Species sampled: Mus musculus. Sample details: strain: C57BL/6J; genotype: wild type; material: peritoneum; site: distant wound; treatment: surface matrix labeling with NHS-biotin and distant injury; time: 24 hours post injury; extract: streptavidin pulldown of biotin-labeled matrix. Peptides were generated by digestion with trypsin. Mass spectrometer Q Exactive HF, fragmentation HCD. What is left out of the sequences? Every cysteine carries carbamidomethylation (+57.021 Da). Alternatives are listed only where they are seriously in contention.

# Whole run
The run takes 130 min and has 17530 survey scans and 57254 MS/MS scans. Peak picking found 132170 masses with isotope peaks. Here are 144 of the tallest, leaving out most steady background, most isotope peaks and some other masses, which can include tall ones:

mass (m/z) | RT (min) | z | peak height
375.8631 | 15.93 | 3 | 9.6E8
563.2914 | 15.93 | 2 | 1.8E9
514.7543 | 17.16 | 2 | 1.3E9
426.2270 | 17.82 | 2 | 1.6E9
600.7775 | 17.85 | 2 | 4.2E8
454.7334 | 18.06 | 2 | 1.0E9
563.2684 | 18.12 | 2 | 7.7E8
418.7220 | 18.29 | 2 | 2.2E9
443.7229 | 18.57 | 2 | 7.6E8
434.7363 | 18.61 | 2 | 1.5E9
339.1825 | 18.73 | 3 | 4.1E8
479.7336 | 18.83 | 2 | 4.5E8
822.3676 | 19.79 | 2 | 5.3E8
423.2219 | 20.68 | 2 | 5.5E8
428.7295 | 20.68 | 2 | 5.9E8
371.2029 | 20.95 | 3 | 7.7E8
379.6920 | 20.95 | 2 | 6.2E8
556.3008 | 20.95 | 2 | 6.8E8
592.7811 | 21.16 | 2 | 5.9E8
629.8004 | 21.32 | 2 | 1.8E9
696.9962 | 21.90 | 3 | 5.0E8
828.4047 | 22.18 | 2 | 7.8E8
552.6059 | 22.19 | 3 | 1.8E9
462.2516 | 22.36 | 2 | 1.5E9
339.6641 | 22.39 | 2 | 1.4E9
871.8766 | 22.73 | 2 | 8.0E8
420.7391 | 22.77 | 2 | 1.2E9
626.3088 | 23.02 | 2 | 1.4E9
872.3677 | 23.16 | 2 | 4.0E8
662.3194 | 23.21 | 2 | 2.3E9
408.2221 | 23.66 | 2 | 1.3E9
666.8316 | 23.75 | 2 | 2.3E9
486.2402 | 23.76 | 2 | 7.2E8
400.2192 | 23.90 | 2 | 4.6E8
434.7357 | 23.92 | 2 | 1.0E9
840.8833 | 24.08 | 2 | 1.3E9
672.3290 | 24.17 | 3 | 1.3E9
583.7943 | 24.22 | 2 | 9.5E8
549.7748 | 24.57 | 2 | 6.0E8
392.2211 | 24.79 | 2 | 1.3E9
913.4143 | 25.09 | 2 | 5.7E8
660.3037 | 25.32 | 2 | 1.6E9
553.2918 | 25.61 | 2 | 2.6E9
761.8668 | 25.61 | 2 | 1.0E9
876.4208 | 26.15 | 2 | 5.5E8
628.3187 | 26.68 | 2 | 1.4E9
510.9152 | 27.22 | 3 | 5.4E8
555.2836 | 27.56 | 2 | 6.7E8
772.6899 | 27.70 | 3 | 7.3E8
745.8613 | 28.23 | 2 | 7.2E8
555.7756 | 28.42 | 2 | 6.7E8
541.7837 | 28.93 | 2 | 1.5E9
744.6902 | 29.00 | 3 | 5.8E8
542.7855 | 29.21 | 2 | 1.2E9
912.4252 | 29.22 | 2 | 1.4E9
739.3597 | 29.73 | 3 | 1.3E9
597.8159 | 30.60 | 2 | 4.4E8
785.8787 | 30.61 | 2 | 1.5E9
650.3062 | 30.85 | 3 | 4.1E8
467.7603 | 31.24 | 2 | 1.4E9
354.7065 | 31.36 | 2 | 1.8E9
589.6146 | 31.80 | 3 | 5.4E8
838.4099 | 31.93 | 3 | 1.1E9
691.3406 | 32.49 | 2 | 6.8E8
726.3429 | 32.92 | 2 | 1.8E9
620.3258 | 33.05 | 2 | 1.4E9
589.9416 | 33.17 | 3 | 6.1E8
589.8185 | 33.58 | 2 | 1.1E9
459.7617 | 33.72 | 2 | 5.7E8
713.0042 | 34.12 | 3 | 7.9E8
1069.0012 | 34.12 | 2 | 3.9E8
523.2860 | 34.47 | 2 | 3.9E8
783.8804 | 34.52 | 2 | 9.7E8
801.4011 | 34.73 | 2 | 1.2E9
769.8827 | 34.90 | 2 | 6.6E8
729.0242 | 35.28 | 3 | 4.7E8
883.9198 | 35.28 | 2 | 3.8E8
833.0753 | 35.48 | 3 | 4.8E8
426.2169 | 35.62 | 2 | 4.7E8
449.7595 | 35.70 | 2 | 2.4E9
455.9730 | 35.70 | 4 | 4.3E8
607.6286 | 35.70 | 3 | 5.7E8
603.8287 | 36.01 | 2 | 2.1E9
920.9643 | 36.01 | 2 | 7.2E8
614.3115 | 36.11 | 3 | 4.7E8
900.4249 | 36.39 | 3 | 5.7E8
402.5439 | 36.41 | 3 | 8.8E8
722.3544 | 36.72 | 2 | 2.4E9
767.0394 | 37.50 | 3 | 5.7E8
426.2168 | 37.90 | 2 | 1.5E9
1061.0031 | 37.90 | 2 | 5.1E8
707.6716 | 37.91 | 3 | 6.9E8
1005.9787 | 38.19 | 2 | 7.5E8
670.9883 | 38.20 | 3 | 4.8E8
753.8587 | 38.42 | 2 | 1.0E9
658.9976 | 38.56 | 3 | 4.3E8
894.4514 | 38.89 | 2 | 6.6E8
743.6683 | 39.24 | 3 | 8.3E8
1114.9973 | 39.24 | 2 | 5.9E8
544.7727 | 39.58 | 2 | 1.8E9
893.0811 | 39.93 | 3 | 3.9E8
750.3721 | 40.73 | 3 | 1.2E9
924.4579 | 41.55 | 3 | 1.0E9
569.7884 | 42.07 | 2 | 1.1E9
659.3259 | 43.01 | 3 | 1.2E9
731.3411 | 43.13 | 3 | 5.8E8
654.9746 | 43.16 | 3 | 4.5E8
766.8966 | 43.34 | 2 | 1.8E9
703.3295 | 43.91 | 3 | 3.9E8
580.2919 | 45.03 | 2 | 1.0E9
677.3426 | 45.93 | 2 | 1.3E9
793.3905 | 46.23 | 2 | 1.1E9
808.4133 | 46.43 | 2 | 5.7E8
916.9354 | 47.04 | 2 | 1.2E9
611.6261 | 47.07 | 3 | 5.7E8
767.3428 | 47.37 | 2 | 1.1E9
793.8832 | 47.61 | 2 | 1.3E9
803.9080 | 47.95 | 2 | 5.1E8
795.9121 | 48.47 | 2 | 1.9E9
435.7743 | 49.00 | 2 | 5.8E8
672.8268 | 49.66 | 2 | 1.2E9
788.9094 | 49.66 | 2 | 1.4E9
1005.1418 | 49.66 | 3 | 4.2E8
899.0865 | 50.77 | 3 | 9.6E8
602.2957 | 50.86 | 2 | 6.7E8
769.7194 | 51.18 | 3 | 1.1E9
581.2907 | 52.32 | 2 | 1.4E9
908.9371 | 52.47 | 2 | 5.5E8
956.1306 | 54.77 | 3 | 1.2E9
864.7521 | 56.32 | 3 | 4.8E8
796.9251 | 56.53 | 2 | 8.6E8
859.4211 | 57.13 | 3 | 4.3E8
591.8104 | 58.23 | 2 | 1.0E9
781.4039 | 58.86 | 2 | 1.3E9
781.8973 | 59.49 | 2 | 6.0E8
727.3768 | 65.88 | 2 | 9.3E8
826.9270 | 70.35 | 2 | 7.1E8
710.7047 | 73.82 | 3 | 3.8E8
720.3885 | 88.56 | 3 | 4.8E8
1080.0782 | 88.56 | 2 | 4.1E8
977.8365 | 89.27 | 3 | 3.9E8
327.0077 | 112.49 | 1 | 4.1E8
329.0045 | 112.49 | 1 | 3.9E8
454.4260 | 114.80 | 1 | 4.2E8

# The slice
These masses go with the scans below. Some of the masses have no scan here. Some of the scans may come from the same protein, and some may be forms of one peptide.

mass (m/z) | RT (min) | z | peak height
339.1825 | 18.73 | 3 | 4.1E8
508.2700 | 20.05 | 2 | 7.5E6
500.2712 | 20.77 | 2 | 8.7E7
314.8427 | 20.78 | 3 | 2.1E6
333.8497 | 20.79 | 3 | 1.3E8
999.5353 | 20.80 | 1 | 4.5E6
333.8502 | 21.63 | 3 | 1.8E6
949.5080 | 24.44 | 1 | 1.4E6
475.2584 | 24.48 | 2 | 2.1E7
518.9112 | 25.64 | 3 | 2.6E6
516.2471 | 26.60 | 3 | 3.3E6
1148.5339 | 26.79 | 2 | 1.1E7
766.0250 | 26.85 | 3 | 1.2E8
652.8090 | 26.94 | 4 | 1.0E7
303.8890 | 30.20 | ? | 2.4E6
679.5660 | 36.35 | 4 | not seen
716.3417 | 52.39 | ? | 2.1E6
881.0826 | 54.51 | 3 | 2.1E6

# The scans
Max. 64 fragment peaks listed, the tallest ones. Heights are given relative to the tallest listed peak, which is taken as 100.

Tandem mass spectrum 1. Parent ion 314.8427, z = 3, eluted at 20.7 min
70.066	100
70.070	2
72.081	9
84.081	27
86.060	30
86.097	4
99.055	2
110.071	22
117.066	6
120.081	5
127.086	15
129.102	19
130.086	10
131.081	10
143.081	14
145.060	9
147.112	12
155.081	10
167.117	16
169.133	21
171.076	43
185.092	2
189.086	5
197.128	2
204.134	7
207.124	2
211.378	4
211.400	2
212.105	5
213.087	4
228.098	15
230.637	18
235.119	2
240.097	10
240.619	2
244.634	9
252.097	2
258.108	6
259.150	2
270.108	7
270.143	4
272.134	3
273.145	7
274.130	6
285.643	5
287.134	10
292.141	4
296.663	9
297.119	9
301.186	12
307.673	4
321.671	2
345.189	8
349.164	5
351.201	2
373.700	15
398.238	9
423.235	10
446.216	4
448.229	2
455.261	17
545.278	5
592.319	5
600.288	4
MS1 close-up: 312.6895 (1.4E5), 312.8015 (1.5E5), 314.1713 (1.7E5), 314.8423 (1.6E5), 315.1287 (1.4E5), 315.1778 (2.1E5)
Fragment ions: 147.112 y1, 204.134 y2, 301.186 y3, 398.238 y4, 455.261 y5, 592.319 y6, 296.663 y6²⁺, 345.189 y7²⁺, 373.700 y8²⁺, 423.235 y9²⁺, 197.128 b2, 351.201 b4, 244.634 b5²⁺, 545.278 b6, 273.145 b6²⁺, 321.671 b7²⁺, 129.102 y1-H2O, 130.086 y1-NH3, 169.133 a2, 127.086 int. GP-CO, 155.081 int. GP, 207.124 int. PH-CO, 235.119 int. PH, 292.141 int. GPH, 349.164 int. GPHG, 70.066 immonium P, 72.081 immonium V, 84.081 immonium K-NH3, 110.071 immonium H
Best candidate: PVGPHGPPGK
Confidence: confident
Other contenders: none close

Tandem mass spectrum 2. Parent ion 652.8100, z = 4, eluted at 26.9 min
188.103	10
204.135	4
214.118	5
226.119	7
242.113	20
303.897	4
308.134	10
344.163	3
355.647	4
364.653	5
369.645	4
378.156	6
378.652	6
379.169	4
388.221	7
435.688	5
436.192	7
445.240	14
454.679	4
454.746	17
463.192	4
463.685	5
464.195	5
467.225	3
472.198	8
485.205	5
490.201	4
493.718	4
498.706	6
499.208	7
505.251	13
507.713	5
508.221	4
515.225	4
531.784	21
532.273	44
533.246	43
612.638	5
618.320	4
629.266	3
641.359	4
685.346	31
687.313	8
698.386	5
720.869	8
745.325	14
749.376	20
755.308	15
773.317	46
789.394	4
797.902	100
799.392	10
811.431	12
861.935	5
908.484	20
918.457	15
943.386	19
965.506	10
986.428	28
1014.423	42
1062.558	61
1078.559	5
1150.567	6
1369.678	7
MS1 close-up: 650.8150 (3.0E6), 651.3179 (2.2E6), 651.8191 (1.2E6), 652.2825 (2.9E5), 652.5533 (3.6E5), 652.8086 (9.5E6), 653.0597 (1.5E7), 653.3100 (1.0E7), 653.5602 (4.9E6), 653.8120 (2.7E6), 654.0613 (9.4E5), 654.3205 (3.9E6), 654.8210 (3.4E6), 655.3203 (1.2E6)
Fragment ions: 204.135 y2, 388.221 y4, 445.240 y5, 641.359 y7, 698.386 y8, 811.431 y9, 908.484 y10, 454.746 y10²⁺, 965.506 y11, 1062.558 y12, 531.784 y12²⁺, 1369.678 y15, 685.346 y15²⁺, 720.869 y16²⁺, 749.376 y17²⁺, 797.902 y18²⁺, 532.273 y18³⁺, 861.935 y20²⁺, 918.457 y21²⁺, 612.638 y21³⁺, 515.225 b5, 629.266 b6, 773.317 b8, 943.386 b10, 472.198 b10²⁺, 1014.423 b11, 507.713 b11²⁺, 214.118 y5-H2O²⁺, 789.394 y18-NH3²⁺, 755.308 b8-H2O, 378.156 b8-H2O²⁺, 378.652 b8-NH3²⁺, 463.192 b10-H2O²⁺, 463.685 b10-NH3²⁺, 498.706 b11-H2O²⁺, 499.208 b11-NH3²⁺, 745.325 a8, 986.428 a11, 226.119 int. GAP, 242.113 int. P(+15.99)GA, 308.134 int. P(+15.99)GH, 379.169 int. AP(+15.99)GH, 467.225 int. P(+15.99)GAPGA, 533.246 int. PGAP(+15.99)GH
Best candidate: GDRGENGSP(+15.99)GAPGAP(+15.99)GHPGPP(+15.99)GPVGPSGK
Confidence: likely
Other contenders: none close

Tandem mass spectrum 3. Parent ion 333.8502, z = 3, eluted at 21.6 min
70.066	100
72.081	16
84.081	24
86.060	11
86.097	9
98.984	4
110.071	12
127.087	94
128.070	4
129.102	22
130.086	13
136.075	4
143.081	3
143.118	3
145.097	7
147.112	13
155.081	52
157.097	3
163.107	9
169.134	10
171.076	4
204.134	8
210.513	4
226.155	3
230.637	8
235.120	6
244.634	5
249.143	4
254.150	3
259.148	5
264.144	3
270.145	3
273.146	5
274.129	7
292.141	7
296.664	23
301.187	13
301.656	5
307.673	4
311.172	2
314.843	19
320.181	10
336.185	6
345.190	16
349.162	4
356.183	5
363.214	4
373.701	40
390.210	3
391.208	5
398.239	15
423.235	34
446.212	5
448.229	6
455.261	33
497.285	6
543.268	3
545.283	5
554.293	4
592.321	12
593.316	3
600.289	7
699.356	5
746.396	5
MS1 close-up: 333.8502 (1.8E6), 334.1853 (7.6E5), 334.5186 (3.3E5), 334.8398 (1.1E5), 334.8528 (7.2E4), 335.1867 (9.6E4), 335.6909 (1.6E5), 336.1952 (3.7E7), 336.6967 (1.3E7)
Against scan 1, this peptide measures about 57.02 Da heavier. Recurring here: that scan's y3, y4, y5, y6, y6²⁺, y7²⁺, y8²⁺ and y9²⁺. Moved by the same mass, divided by the ion's charge: scan 1's b2 to 254.150 (b3 here), b5²⁺ to 273.146 (b6²⁺ here), b6²⁺ to 301.656 (b7²⁺ here).
Fragment ions: 147.112 y1, 204.134 y2, 301.187 y3, 398.239 y4, 455.261 y5, 592.321 y6, 296.664 y6²⁺, 345.190 y7²⁺, 746.396 y8, 373.701 y8²⁺, 423.235 y9²⁺, 314.843 y10³⁺, 155.081 b2, 254.150 b3, 311.172 b4, 545.283 b6, 273.146 b6²⁺, 301.656 b7²⁺, 699.356 b8, 129.102 y1-H2O, 130.086 y1-NH3, 390.210 b5-H2O, 127.087 a2, 226.155 a3, 157.097 int. VG, 235.120 int. PH, 292.141 int. GPH, 349.162 int. GPHG, 391.208 int. VGPH, 543.268 int. PHGPPG, 70.066 immonium P, 72.081 immonium V, 84.081 immonium K-NH3, 110.071 immonium H
Best candidate: GPVGPHGPPGK
Confidence: confident
Other contenders: none close

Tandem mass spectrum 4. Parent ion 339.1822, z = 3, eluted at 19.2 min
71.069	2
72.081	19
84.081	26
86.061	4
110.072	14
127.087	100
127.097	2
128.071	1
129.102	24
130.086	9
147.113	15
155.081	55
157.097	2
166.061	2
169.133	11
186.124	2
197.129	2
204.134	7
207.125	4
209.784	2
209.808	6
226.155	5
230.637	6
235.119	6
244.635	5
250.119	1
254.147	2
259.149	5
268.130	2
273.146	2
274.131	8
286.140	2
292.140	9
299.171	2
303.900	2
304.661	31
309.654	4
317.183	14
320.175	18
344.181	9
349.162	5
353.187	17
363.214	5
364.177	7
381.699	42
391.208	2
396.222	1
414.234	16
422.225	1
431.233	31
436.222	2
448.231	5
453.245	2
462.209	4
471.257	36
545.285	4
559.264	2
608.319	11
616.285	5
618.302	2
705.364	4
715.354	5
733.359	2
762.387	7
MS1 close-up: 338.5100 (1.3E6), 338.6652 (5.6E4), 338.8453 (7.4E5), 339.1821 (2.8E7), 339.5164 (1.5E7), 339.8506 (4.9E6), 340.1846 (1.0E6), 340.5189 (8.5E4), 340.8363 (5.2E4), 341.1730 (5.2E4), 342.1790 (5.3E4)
Compared with scan 3, this peptide measures about 16.00 Da heavier. Shared peaks include that scan's b2, b3, b6, b6²⁺, y1 and y2. Moved by the same mass, divided by the ion's charge: scan 3's y3 to 317.183, y4 to 414.234, y5 to 471.257, y6 to 608.319, y6²⁺ to 304.661.
Fragment ions: 147.113 y1, 204.134 y2, 317.183 y3, 414.234 y4, 471.257 y5, 608.319 y6, 304.661 y6²⁺, 705.364 y7, 353.187 y7²⁺, 762.387 y8, 381.699 y8²⁺, 431.233 y9²⁺, 320.175 y10³⁺, 155.081 b2, 254.147 b3, 545.285 b6, 273.146 b6²⁺, 129.102 y1-H2O, 130.086 y1-NH3, 186.124 y2-H2O, 299.171 y3-H2O, 396.222 y4-H2O, 127.087 a2, 226.155 a3, 157.097 int. VG, 169.133 int. PV-CO, 197.129 int. PV, 207.125 int. PH-CO, 235.119 int. PH, 268.130 int. GPP(+15.99), 292.140 int. GPH, 349.162 int. GPHG, 391.208 int. VGPH, 559.264 int. PHGPP(+15.99)G, 72.081 immonium V, 84.081 immonium K-NH3, 110.072 immonium H
Best candidate: GPVGPHGPP(+15.99)GK
Confidence: likely
Other contenders: none close

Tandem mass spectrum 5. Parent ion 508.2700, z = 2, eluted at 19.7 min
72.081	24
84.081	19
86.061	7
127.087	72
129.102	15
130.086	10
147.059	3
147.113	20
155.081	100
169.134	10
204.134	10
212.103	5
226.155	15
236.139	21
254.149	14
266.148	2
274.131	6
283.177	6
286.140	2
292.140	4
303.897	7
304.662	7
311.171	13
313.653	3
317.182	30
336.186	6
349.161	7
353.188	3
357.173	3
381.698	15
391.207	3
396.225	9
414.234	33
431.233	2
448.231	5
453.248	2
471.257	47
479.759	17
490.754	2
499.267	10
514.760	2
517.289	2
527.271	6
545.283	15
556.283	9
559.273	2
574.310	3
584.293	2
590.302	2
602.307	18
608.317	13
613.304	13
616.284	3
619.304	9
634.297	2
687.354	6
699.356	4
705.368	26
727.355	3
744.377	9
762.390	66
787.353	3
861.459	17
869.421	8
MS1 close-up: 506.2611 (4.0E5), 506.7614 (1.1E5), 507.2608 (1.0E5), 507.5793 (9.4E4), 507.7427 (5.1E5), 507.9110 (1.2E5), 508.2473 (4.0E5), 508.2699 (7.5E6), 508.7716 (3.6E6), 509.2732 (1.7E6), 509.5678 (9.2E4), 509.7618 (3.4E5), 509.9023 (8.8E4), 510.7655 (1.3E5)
Against scan 3, this peptide measures about 16.00 Da heavier. Recurring here: that scan's b2, b3, b4, b6, b8, y1 and y2. Moved by the same mass, divided by the ion's charge: that scan's y3 to 317.182, y4 to 414.234, y5 to 471.257, y6 to 608.317, y6²⁺ to 304.662.
Fragment ions: 147.113 y1, 204.134 y2, 317.182 y3, 414.234 y4, 471.257 y5, 608.317 y6, 304.662 y6²⁺, 705.368 y7, 353.188 y7²⁺, 762.390 y8, 381.698 y8²⁺, 861.459 y9, 431.233 y9²⁺, 479.759 y10²⁺, 155.081 b2, 254.149 b3, 311.171 b4, 545.283 b6, 602.307 b7, 699.356 b8, 869.421 b10, 129.102 y1-H2O, 130.086 y1-NH3, 396.225 y4-H2O, 236.139 b3-H2O, 527.271 b6-H2O, 584.293 b7-H2O, 127.087 a2, 226.155 a3, 283.177 a4, 517.289 a6, 574.310 a7, 499.267 prec-H2O²⁺, 292.140 int. GPH, 349.161 int. GPHG, 391.207 int. VGPH, 72.081 immonium V, 84.081 immonium K-NH3
Best candidate: GPVGPHGPP(+15.99)GK
Confidence: likely
Other contenders: none close

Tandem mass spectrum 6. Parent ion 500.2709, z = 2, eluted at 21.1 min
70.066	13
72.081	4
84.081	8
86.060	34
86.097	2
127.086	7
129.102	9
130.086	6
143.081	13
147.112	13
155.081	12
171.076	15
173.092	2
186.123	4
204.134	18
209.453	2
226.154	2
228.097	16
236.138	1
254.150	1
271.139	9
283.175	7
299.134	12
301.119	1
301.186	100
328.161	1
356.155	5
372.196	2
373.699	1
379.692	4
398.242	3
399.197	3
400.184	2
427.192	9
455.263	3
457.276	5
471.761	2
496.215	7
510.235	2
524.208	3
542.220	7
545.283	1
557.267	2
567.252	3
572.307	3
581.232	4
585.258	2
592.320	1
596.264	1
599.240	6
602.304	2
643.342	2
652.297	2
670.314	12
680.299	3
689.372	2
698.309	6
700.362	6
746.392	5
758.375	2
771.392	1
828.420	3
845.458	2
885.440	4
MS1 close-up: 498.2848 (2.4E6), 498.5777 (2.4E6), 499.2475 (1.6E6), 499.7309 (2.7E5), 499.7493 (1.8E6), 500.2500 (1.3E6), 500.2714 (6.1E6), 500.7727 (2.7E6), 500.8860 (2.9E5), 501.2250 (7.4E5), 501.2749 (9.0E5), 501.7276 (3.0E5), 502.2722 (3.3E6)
Same neutral mass as scan 3, in a different charge state and at about the same time. Shared peaks include scan 3's y1, y2, y3, y4, y5, y6, y8 and y8²⁺.
Fragment ions: 147.112 y1, 204.134 y2, 301.186 y3, 398.242 y4, 455.263 y5, 592.320 y6, 689.372 y7, 746.392 y8, 373.699 y8²⁺, 845.458 y9, 471.761 y10²⁺, 155.081 b2, 254.150 b3, 545.283 b6, 602.304 b7, 129.102 y1-H2O, 130.086 y1-NH3, 186.123 y2-H2O, 283.175 y3-H2O, 236.138 b3-H2O, 127.086 a2, 226.154 a3, 70.066 immonium P, 72.081 immonium V, 84.081 immonium K-NH3
Best candidate: GPVGPHGPPGK
Confidence: confident
Other contenders: none close

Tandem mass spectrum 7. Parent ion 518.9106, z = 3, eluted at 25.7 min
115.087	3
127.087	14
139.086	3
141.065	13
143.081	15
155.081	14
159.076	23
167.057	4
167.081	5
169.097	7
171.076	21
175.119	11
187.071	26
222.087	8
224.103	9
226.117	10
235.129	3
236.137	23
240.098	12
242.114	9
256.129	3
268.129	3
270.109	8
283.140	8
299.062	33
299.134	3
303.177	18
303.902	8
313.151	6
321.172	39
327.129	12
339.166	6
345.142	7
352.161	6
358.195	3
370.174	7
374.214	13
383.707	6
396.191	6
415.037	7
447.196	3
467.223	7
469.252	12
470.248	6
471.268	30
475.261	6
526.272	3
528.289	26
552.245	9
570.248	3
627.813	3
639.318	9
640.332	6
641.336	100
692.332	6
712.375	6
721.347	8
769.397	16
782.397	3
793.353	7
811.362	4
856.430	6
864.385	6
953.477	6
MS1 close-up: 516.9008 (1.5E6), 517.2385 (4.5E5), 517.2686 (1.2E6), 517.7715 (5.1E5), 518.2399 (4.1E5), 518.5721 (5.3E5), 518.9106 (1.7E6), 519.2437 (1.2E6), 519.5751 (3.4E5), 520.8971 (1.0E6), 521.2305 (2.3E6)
Fragment ions: 175.119 y1, 303.177 y3, 374.214 y4, 471.268 y5, 236.137 y5²⁺, 528.289 y6, 641.336 y7, 321.172 y7²⁺, 712.375 y8, 769.397 y9, 856.430 y10, 187.071 b2, 345.142 b4, 270.109 b3-H2O, 327.129 b4-H2O, 159.076 a2, 127.087 int. GP-CO, 143.081 int. GP(+15.99)-CO, 155.081 int. GP, 169.097 int. PA, 171.076 int. GP(+15.99), 226.117 int. GPA, 242.114 int. GP(+15.99)A, 268.129 int. P(+15.99)GP, 283.140 int. GPAG, 299.134 int. GP(+15.99)AG, 339.166 int. AP(+15.99)GP, 396.191 int. P(+15.99)GPAG, 467.223 int. P(+15.99)GPAGA
Best candidate: GETGP(+15.99)AGP(+15.99)SGAP(+15.99)GPAGAR
Confidence: likely
Other contenders: none close

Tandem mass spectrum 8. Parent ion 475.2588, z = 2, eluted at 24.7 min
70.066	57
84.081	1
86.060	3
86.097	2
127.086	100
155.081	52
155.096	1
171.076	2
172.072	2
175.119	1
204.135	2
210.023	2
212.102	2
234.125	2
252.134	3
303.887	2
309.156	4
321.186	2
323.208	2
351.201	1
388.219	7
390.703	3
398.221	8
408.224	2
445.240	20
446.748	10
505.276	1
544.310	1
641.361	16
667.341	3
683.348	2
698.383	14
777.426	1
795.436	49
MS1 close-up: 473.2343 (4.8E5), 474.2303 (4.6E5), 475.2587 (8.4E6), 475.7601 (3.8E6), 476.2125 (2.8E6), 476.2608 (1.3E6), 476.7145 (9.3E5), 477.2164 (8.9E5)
Fragment ions: 204.135 y2, 388.219 y4, 445.240 y5, 544.310 y6, 641.361 y7, 321.186 y7²⁺, 698.383 y8, 795.436 y9, 398.221 y9²⁺, 446.748 y10²⁺, 155.081 b2, 252.134 b3, 309.156 b4, 505.276 b6, 777.426 y9-H2O, 234.125 b3-H2O, 127.086 a2, 351.201 int. PGPV, 408.224 int. PGPVG, 70.066 immonium P, 84.081 immonium K-NH3
Best candidate: GPPGPVGPSGK
Confidence: confident
Other contenders: none close

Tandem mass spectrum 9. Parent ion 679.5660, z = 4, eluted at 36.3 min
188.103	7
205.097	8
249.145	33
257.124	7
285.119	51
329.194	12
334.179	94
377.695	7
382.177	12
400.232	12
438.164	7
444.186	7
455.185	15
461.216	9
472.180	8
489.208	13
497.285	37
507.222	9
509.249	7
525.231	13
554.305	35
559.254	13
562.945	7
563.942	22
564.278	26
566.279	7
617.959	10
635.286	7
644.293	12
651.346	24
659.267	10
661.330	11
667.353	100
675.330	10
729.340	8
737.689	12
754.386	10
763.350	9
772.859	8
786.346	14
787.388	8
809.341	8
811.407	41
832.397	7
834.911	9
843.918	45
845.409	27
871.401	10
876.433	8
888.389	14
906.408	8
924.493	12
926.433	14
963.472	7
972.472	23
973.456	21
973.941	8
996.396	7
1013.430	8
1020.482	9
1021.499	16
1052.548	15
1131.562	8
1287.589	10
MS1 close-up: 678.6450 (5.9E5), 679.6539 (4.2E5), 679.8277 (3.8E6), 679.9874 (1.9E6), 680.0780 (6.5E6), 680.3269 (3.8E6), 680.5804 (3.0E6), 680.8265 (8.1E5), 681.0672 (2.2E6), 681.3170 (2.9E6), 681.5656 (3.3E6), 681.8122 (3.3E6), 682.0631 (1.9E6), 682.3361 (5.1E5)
Fragment ions: 329.194 y3, 400.232 y4, 497.285 y5, 249.145 y5²⁺, 554.305 y6, 667.353 y7, 334.179 y7²⁺, 754.386 y8, 377.695 y8²⁺, 811.407 y9, 924.493 y10, 1052.548 y12, 787.388 y18²⁺, 843.918 y19²⁺, 562.945 y19³⁺, 972.472 y22²⁺, 205.097 b2, 489.208 b5, 834.911 y19-H2O²⁺, 963.472 y22-H2O²⁺, 1020.482 y23-NH3²⁺, 472.180 b5-NH3, 461.216 a5, 257.124 int. QGA, 285.119 int. P(+15.99)GN, 455.185 int. P(+15.99)GNP(+15.99)G
Best candidate: GFP(+15.99)GNP(+15.99)GP(+15.99)P(+15.99)GSP(+15.99)GAAGHQGAIGSP(+15.99)GPAGPR
Confidence: likely
Other contenders: none close

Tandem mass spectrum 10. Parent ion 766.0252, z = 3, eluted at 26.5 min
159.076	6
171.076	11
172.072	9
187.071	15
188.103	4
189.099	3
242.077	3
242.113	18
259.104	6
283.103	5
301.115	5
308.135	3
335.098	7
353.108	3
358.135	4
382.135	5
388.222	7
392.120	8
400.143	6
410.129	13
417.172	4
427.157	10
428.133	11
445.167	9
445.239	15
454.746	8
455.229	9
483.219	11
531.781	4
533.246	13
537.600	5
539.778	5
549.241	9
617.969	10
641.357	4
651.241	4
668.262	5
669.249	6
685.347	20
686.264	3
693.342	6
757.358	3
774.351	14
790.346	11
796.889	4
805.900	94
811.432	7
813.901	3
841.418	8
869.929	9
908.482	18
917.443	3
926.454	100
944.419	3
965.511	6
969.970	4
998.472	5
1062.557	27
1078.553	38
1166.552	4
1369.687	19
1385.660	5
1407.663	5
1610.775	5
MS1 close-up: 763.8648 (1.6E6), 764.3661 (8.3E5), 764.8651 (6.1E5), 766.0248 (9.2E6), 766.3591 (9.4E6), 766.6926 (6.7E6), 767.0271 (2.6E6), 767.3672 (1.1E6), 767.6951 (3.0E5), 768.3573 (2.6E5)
Relative to scan 8, this peptide measures about 1346.55 Da heavier. Recurring here: that scan's y4, y5 and y7.
Fragment ions: 388.222 y4, 445.239 y5, 641.357 y7, 811.432 y9, 908.482 y10, 454.746 y10²⁺, 965.511 y11, 1078.553 y12, 539.778 y12²⁺, 1369.687 y15, 685.347 y15²⁺, 805.900 y18²⁺, 841.418 y19²⁺, 869.929 y20²⁺, 926.454 y21²⁺, 969.970 y22²⁺, 998.472 y23²⁺, 187.071 b2, 301.115 b3, 358.135 b4, 445.167 b5, 796.889 y18-H2O²⁺, 917.443 y21-H2O²⁺, 283.103 b3-H2O, 427.157 b5-H2O, 668.262 b8-H2O, 669.249 b8-NH3, 159.076 a2, 417.172 a5, 171.076 int. P(+15.99)G, 172.072 int. NG, 242.113 int. P(+15.99)GA, 259.104 int. NGS, 308.135 int. GHP(+15.99), 483.219 int. P(+15.99)GAP(+15.99)GA, 533.246 int. P(+15.99)GAPGH
Best candidate: GENGSP(+15.99)GAP(+15.99)GAPGHP(+15.99)GPP(+15.99)GPVGPSGK
Confidence: possible
Other contenders: GENGSP(+15.99)GAP(+15.99)GAP(+15.99)GHPGPP(+15.99)GPVGPSGK - unlikely
The fragments leave the site open.

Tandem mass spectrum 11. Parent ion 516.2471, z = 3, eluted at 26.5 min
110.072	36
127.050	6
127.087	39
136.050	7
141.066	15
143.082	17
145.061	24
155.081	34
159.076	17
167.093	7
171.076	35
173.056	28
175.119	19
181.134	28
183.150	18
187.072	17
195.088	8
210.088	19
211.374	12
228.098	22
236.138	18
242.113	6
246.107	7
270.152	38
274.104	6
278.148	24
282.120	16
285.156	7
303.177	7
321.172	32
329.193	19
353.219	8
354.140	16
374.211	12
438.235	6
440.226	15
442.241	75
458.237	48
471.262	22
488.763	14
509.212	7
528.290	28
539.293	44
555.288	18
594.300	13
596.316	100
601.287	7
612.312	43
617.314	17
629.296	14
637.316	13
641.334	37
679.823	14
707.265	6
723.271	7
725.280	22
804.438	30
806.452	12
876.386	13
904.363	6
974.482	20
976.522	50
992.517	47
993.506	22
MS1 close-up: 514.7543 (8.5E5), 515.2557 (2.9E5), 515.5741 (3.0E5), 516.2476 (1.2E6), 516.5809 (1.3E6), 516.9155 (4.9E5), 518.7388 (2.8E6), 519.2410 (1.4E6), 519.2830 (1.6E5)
Fragment ions: 175.119 y1, 329.193 y3, 442.241 y4, 539.293 y5, 270.152 y5²⁺, 596.316 y6, 806.452 y8, 976.522 y10, 488.763 y10²⁺, 637.316 y13²⁺, 173.056 b2, 274.104 b3, 723.271 b8-H2O, 145.061 a2, 246.107 a3, 438.235 int. P(+15.99)GPIG, 110.072 immonium H
Best candidate: DGTSGH(+15.99)P(+15.99)GPIGPP(+15.99)GPR
Confidence: possible
Other contenders: DGTSGHP(+15.99)GPIGP(+15.99)P(+15.99)GPR - unlikely; DGTSGHP(+15.99)GP(+15.99)IGPP(+15.99)GPR - unlikely
The fragments leave the site open.

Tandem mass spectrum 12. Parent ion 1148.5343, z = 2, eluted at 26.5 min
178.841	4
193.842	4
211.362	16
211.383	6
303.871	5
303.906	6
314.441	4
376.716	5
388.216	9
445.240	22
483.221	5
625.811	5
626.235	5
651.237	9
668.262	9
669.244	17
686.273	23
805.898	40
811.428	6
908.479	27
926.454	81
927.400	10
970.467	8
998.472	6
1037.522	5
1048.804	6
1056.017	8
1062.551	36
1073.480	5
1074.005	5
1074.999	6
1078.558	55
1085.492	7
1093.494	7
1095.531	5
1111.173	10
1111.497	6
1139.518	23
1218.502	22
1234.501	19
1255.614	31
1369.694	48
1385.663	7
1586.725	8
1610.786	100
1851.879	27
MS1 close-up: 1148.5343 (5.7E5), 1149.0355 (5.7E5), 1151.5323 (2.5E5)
Fragment ions: 388.216 y4, 445.240 y5, 811.428 y9, 908.479 y10, 1062.551 y12, 1369.694 y15, 1610.786 y18, 805.898 y18²⁺, 1851.879 y21, 926.454 y21²⁺, 998.472 y23²⁺, 686.273 b8, 1234.501 b14, 1111.497 y25-NH3²⁺, 668.262 b8-H2O, 669.244 b8-NH3, 1139.518 prec-H2O²⁺, 483.221 int. P(+15.99)GAP(+15.99)GA
Best candidate: GENGSP(+15.99)GAP(+15.99)GAP(+15.99)GHPGPP(+15.99)GPVGPSGK
Confidence: unlikely
Other contenders: GENGSP(+15.99)GAP(+15.99)GAPGHP(+15.99)GPP(+15.99)GPVGPSGK - unlikely
The fragments leave the site open.

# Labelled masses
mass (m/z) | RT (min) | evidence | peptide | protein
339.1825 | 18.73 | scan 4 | GPVGPHGPP(+15.99)GK (uncertain) | Col3a1, if the peptide is right
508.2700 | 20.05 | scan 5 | GPVGPHGPP(+15.99)GK (uncertain) | Col3a1, if the peptide is right
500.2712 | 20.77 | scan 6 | GPVGPHGPPGK | Col3a1
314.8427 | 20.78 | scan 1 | PVGPHGPPGK | Col3a1
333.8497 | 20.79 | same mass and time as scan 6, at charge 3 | GPVGPHGPPGK | Col3a1
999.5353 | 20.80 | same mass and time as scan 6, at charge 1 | GPVGPHGPPGK | Col3a1
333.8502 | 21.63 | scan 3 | GPVGPHGPPGK | Col3a1
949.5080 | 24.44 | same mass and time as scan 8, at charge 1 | GPPGPVGPSGK | Col3a1 (or a close relative)
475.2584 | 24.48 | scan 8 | GPPGPVGPSGK | Col3a1 (or a close relative)
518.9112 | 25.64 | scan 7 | GETGP(+15.99)AGP(+15.99)SGAP(+15.99)GPAGAR (uncertain) | Col3a1, if the peptide is right
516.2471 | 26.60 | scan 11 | DGTSGH(+15.99)P(+15.99)GPIGPP(+15.99)GPR (uncertain) | Col3a1, if the peptide is right
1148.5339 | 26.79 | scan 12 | GENGSP(+15.99)GAP(+15.99)GAP(+15.99)GHPGPP(+15.99)GPVGPSGK (only a guess) | Col3a1, if the peptide is right
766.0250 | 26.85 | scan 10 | GENGSP(+15.99)GAP(+15.99)GAPGHP(+15.99)GPP(+15.99)GPVGPSGK (uncertain) | Col3a1, if the peptide is right
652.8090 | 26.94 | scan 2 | GDRGENGSP(+15.99)GAPGAP(+15.99)GHPGPP(+15.99)GPVGPSGK (uncertain) | Col3a1, if the peptide is right
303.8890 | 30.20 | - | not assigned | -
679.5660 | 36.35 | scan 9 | GFP(+15.99)GNP(+15.99)GP(+15.99)P(+15.99)GSP(+15.99)GAAGHQGAIGSP(+15.99)GPAGPR (uncertain) | Col3a1, if the peptide is right
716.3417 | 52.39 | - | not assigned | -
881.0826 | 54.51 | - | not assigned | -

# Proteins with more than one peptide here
- Scans 1, 3, 6 and 8: 3 peptides of Collagen alpha-1(III) chain (Col3a1, P08121). These scans cover residues 1049-1059 and 1139-1149 of its 1464 residues. 1 of the peptides could also come from a close relative. Scans 2, 4, 5, 7, 9, 10, 11 and 12 may belong here too.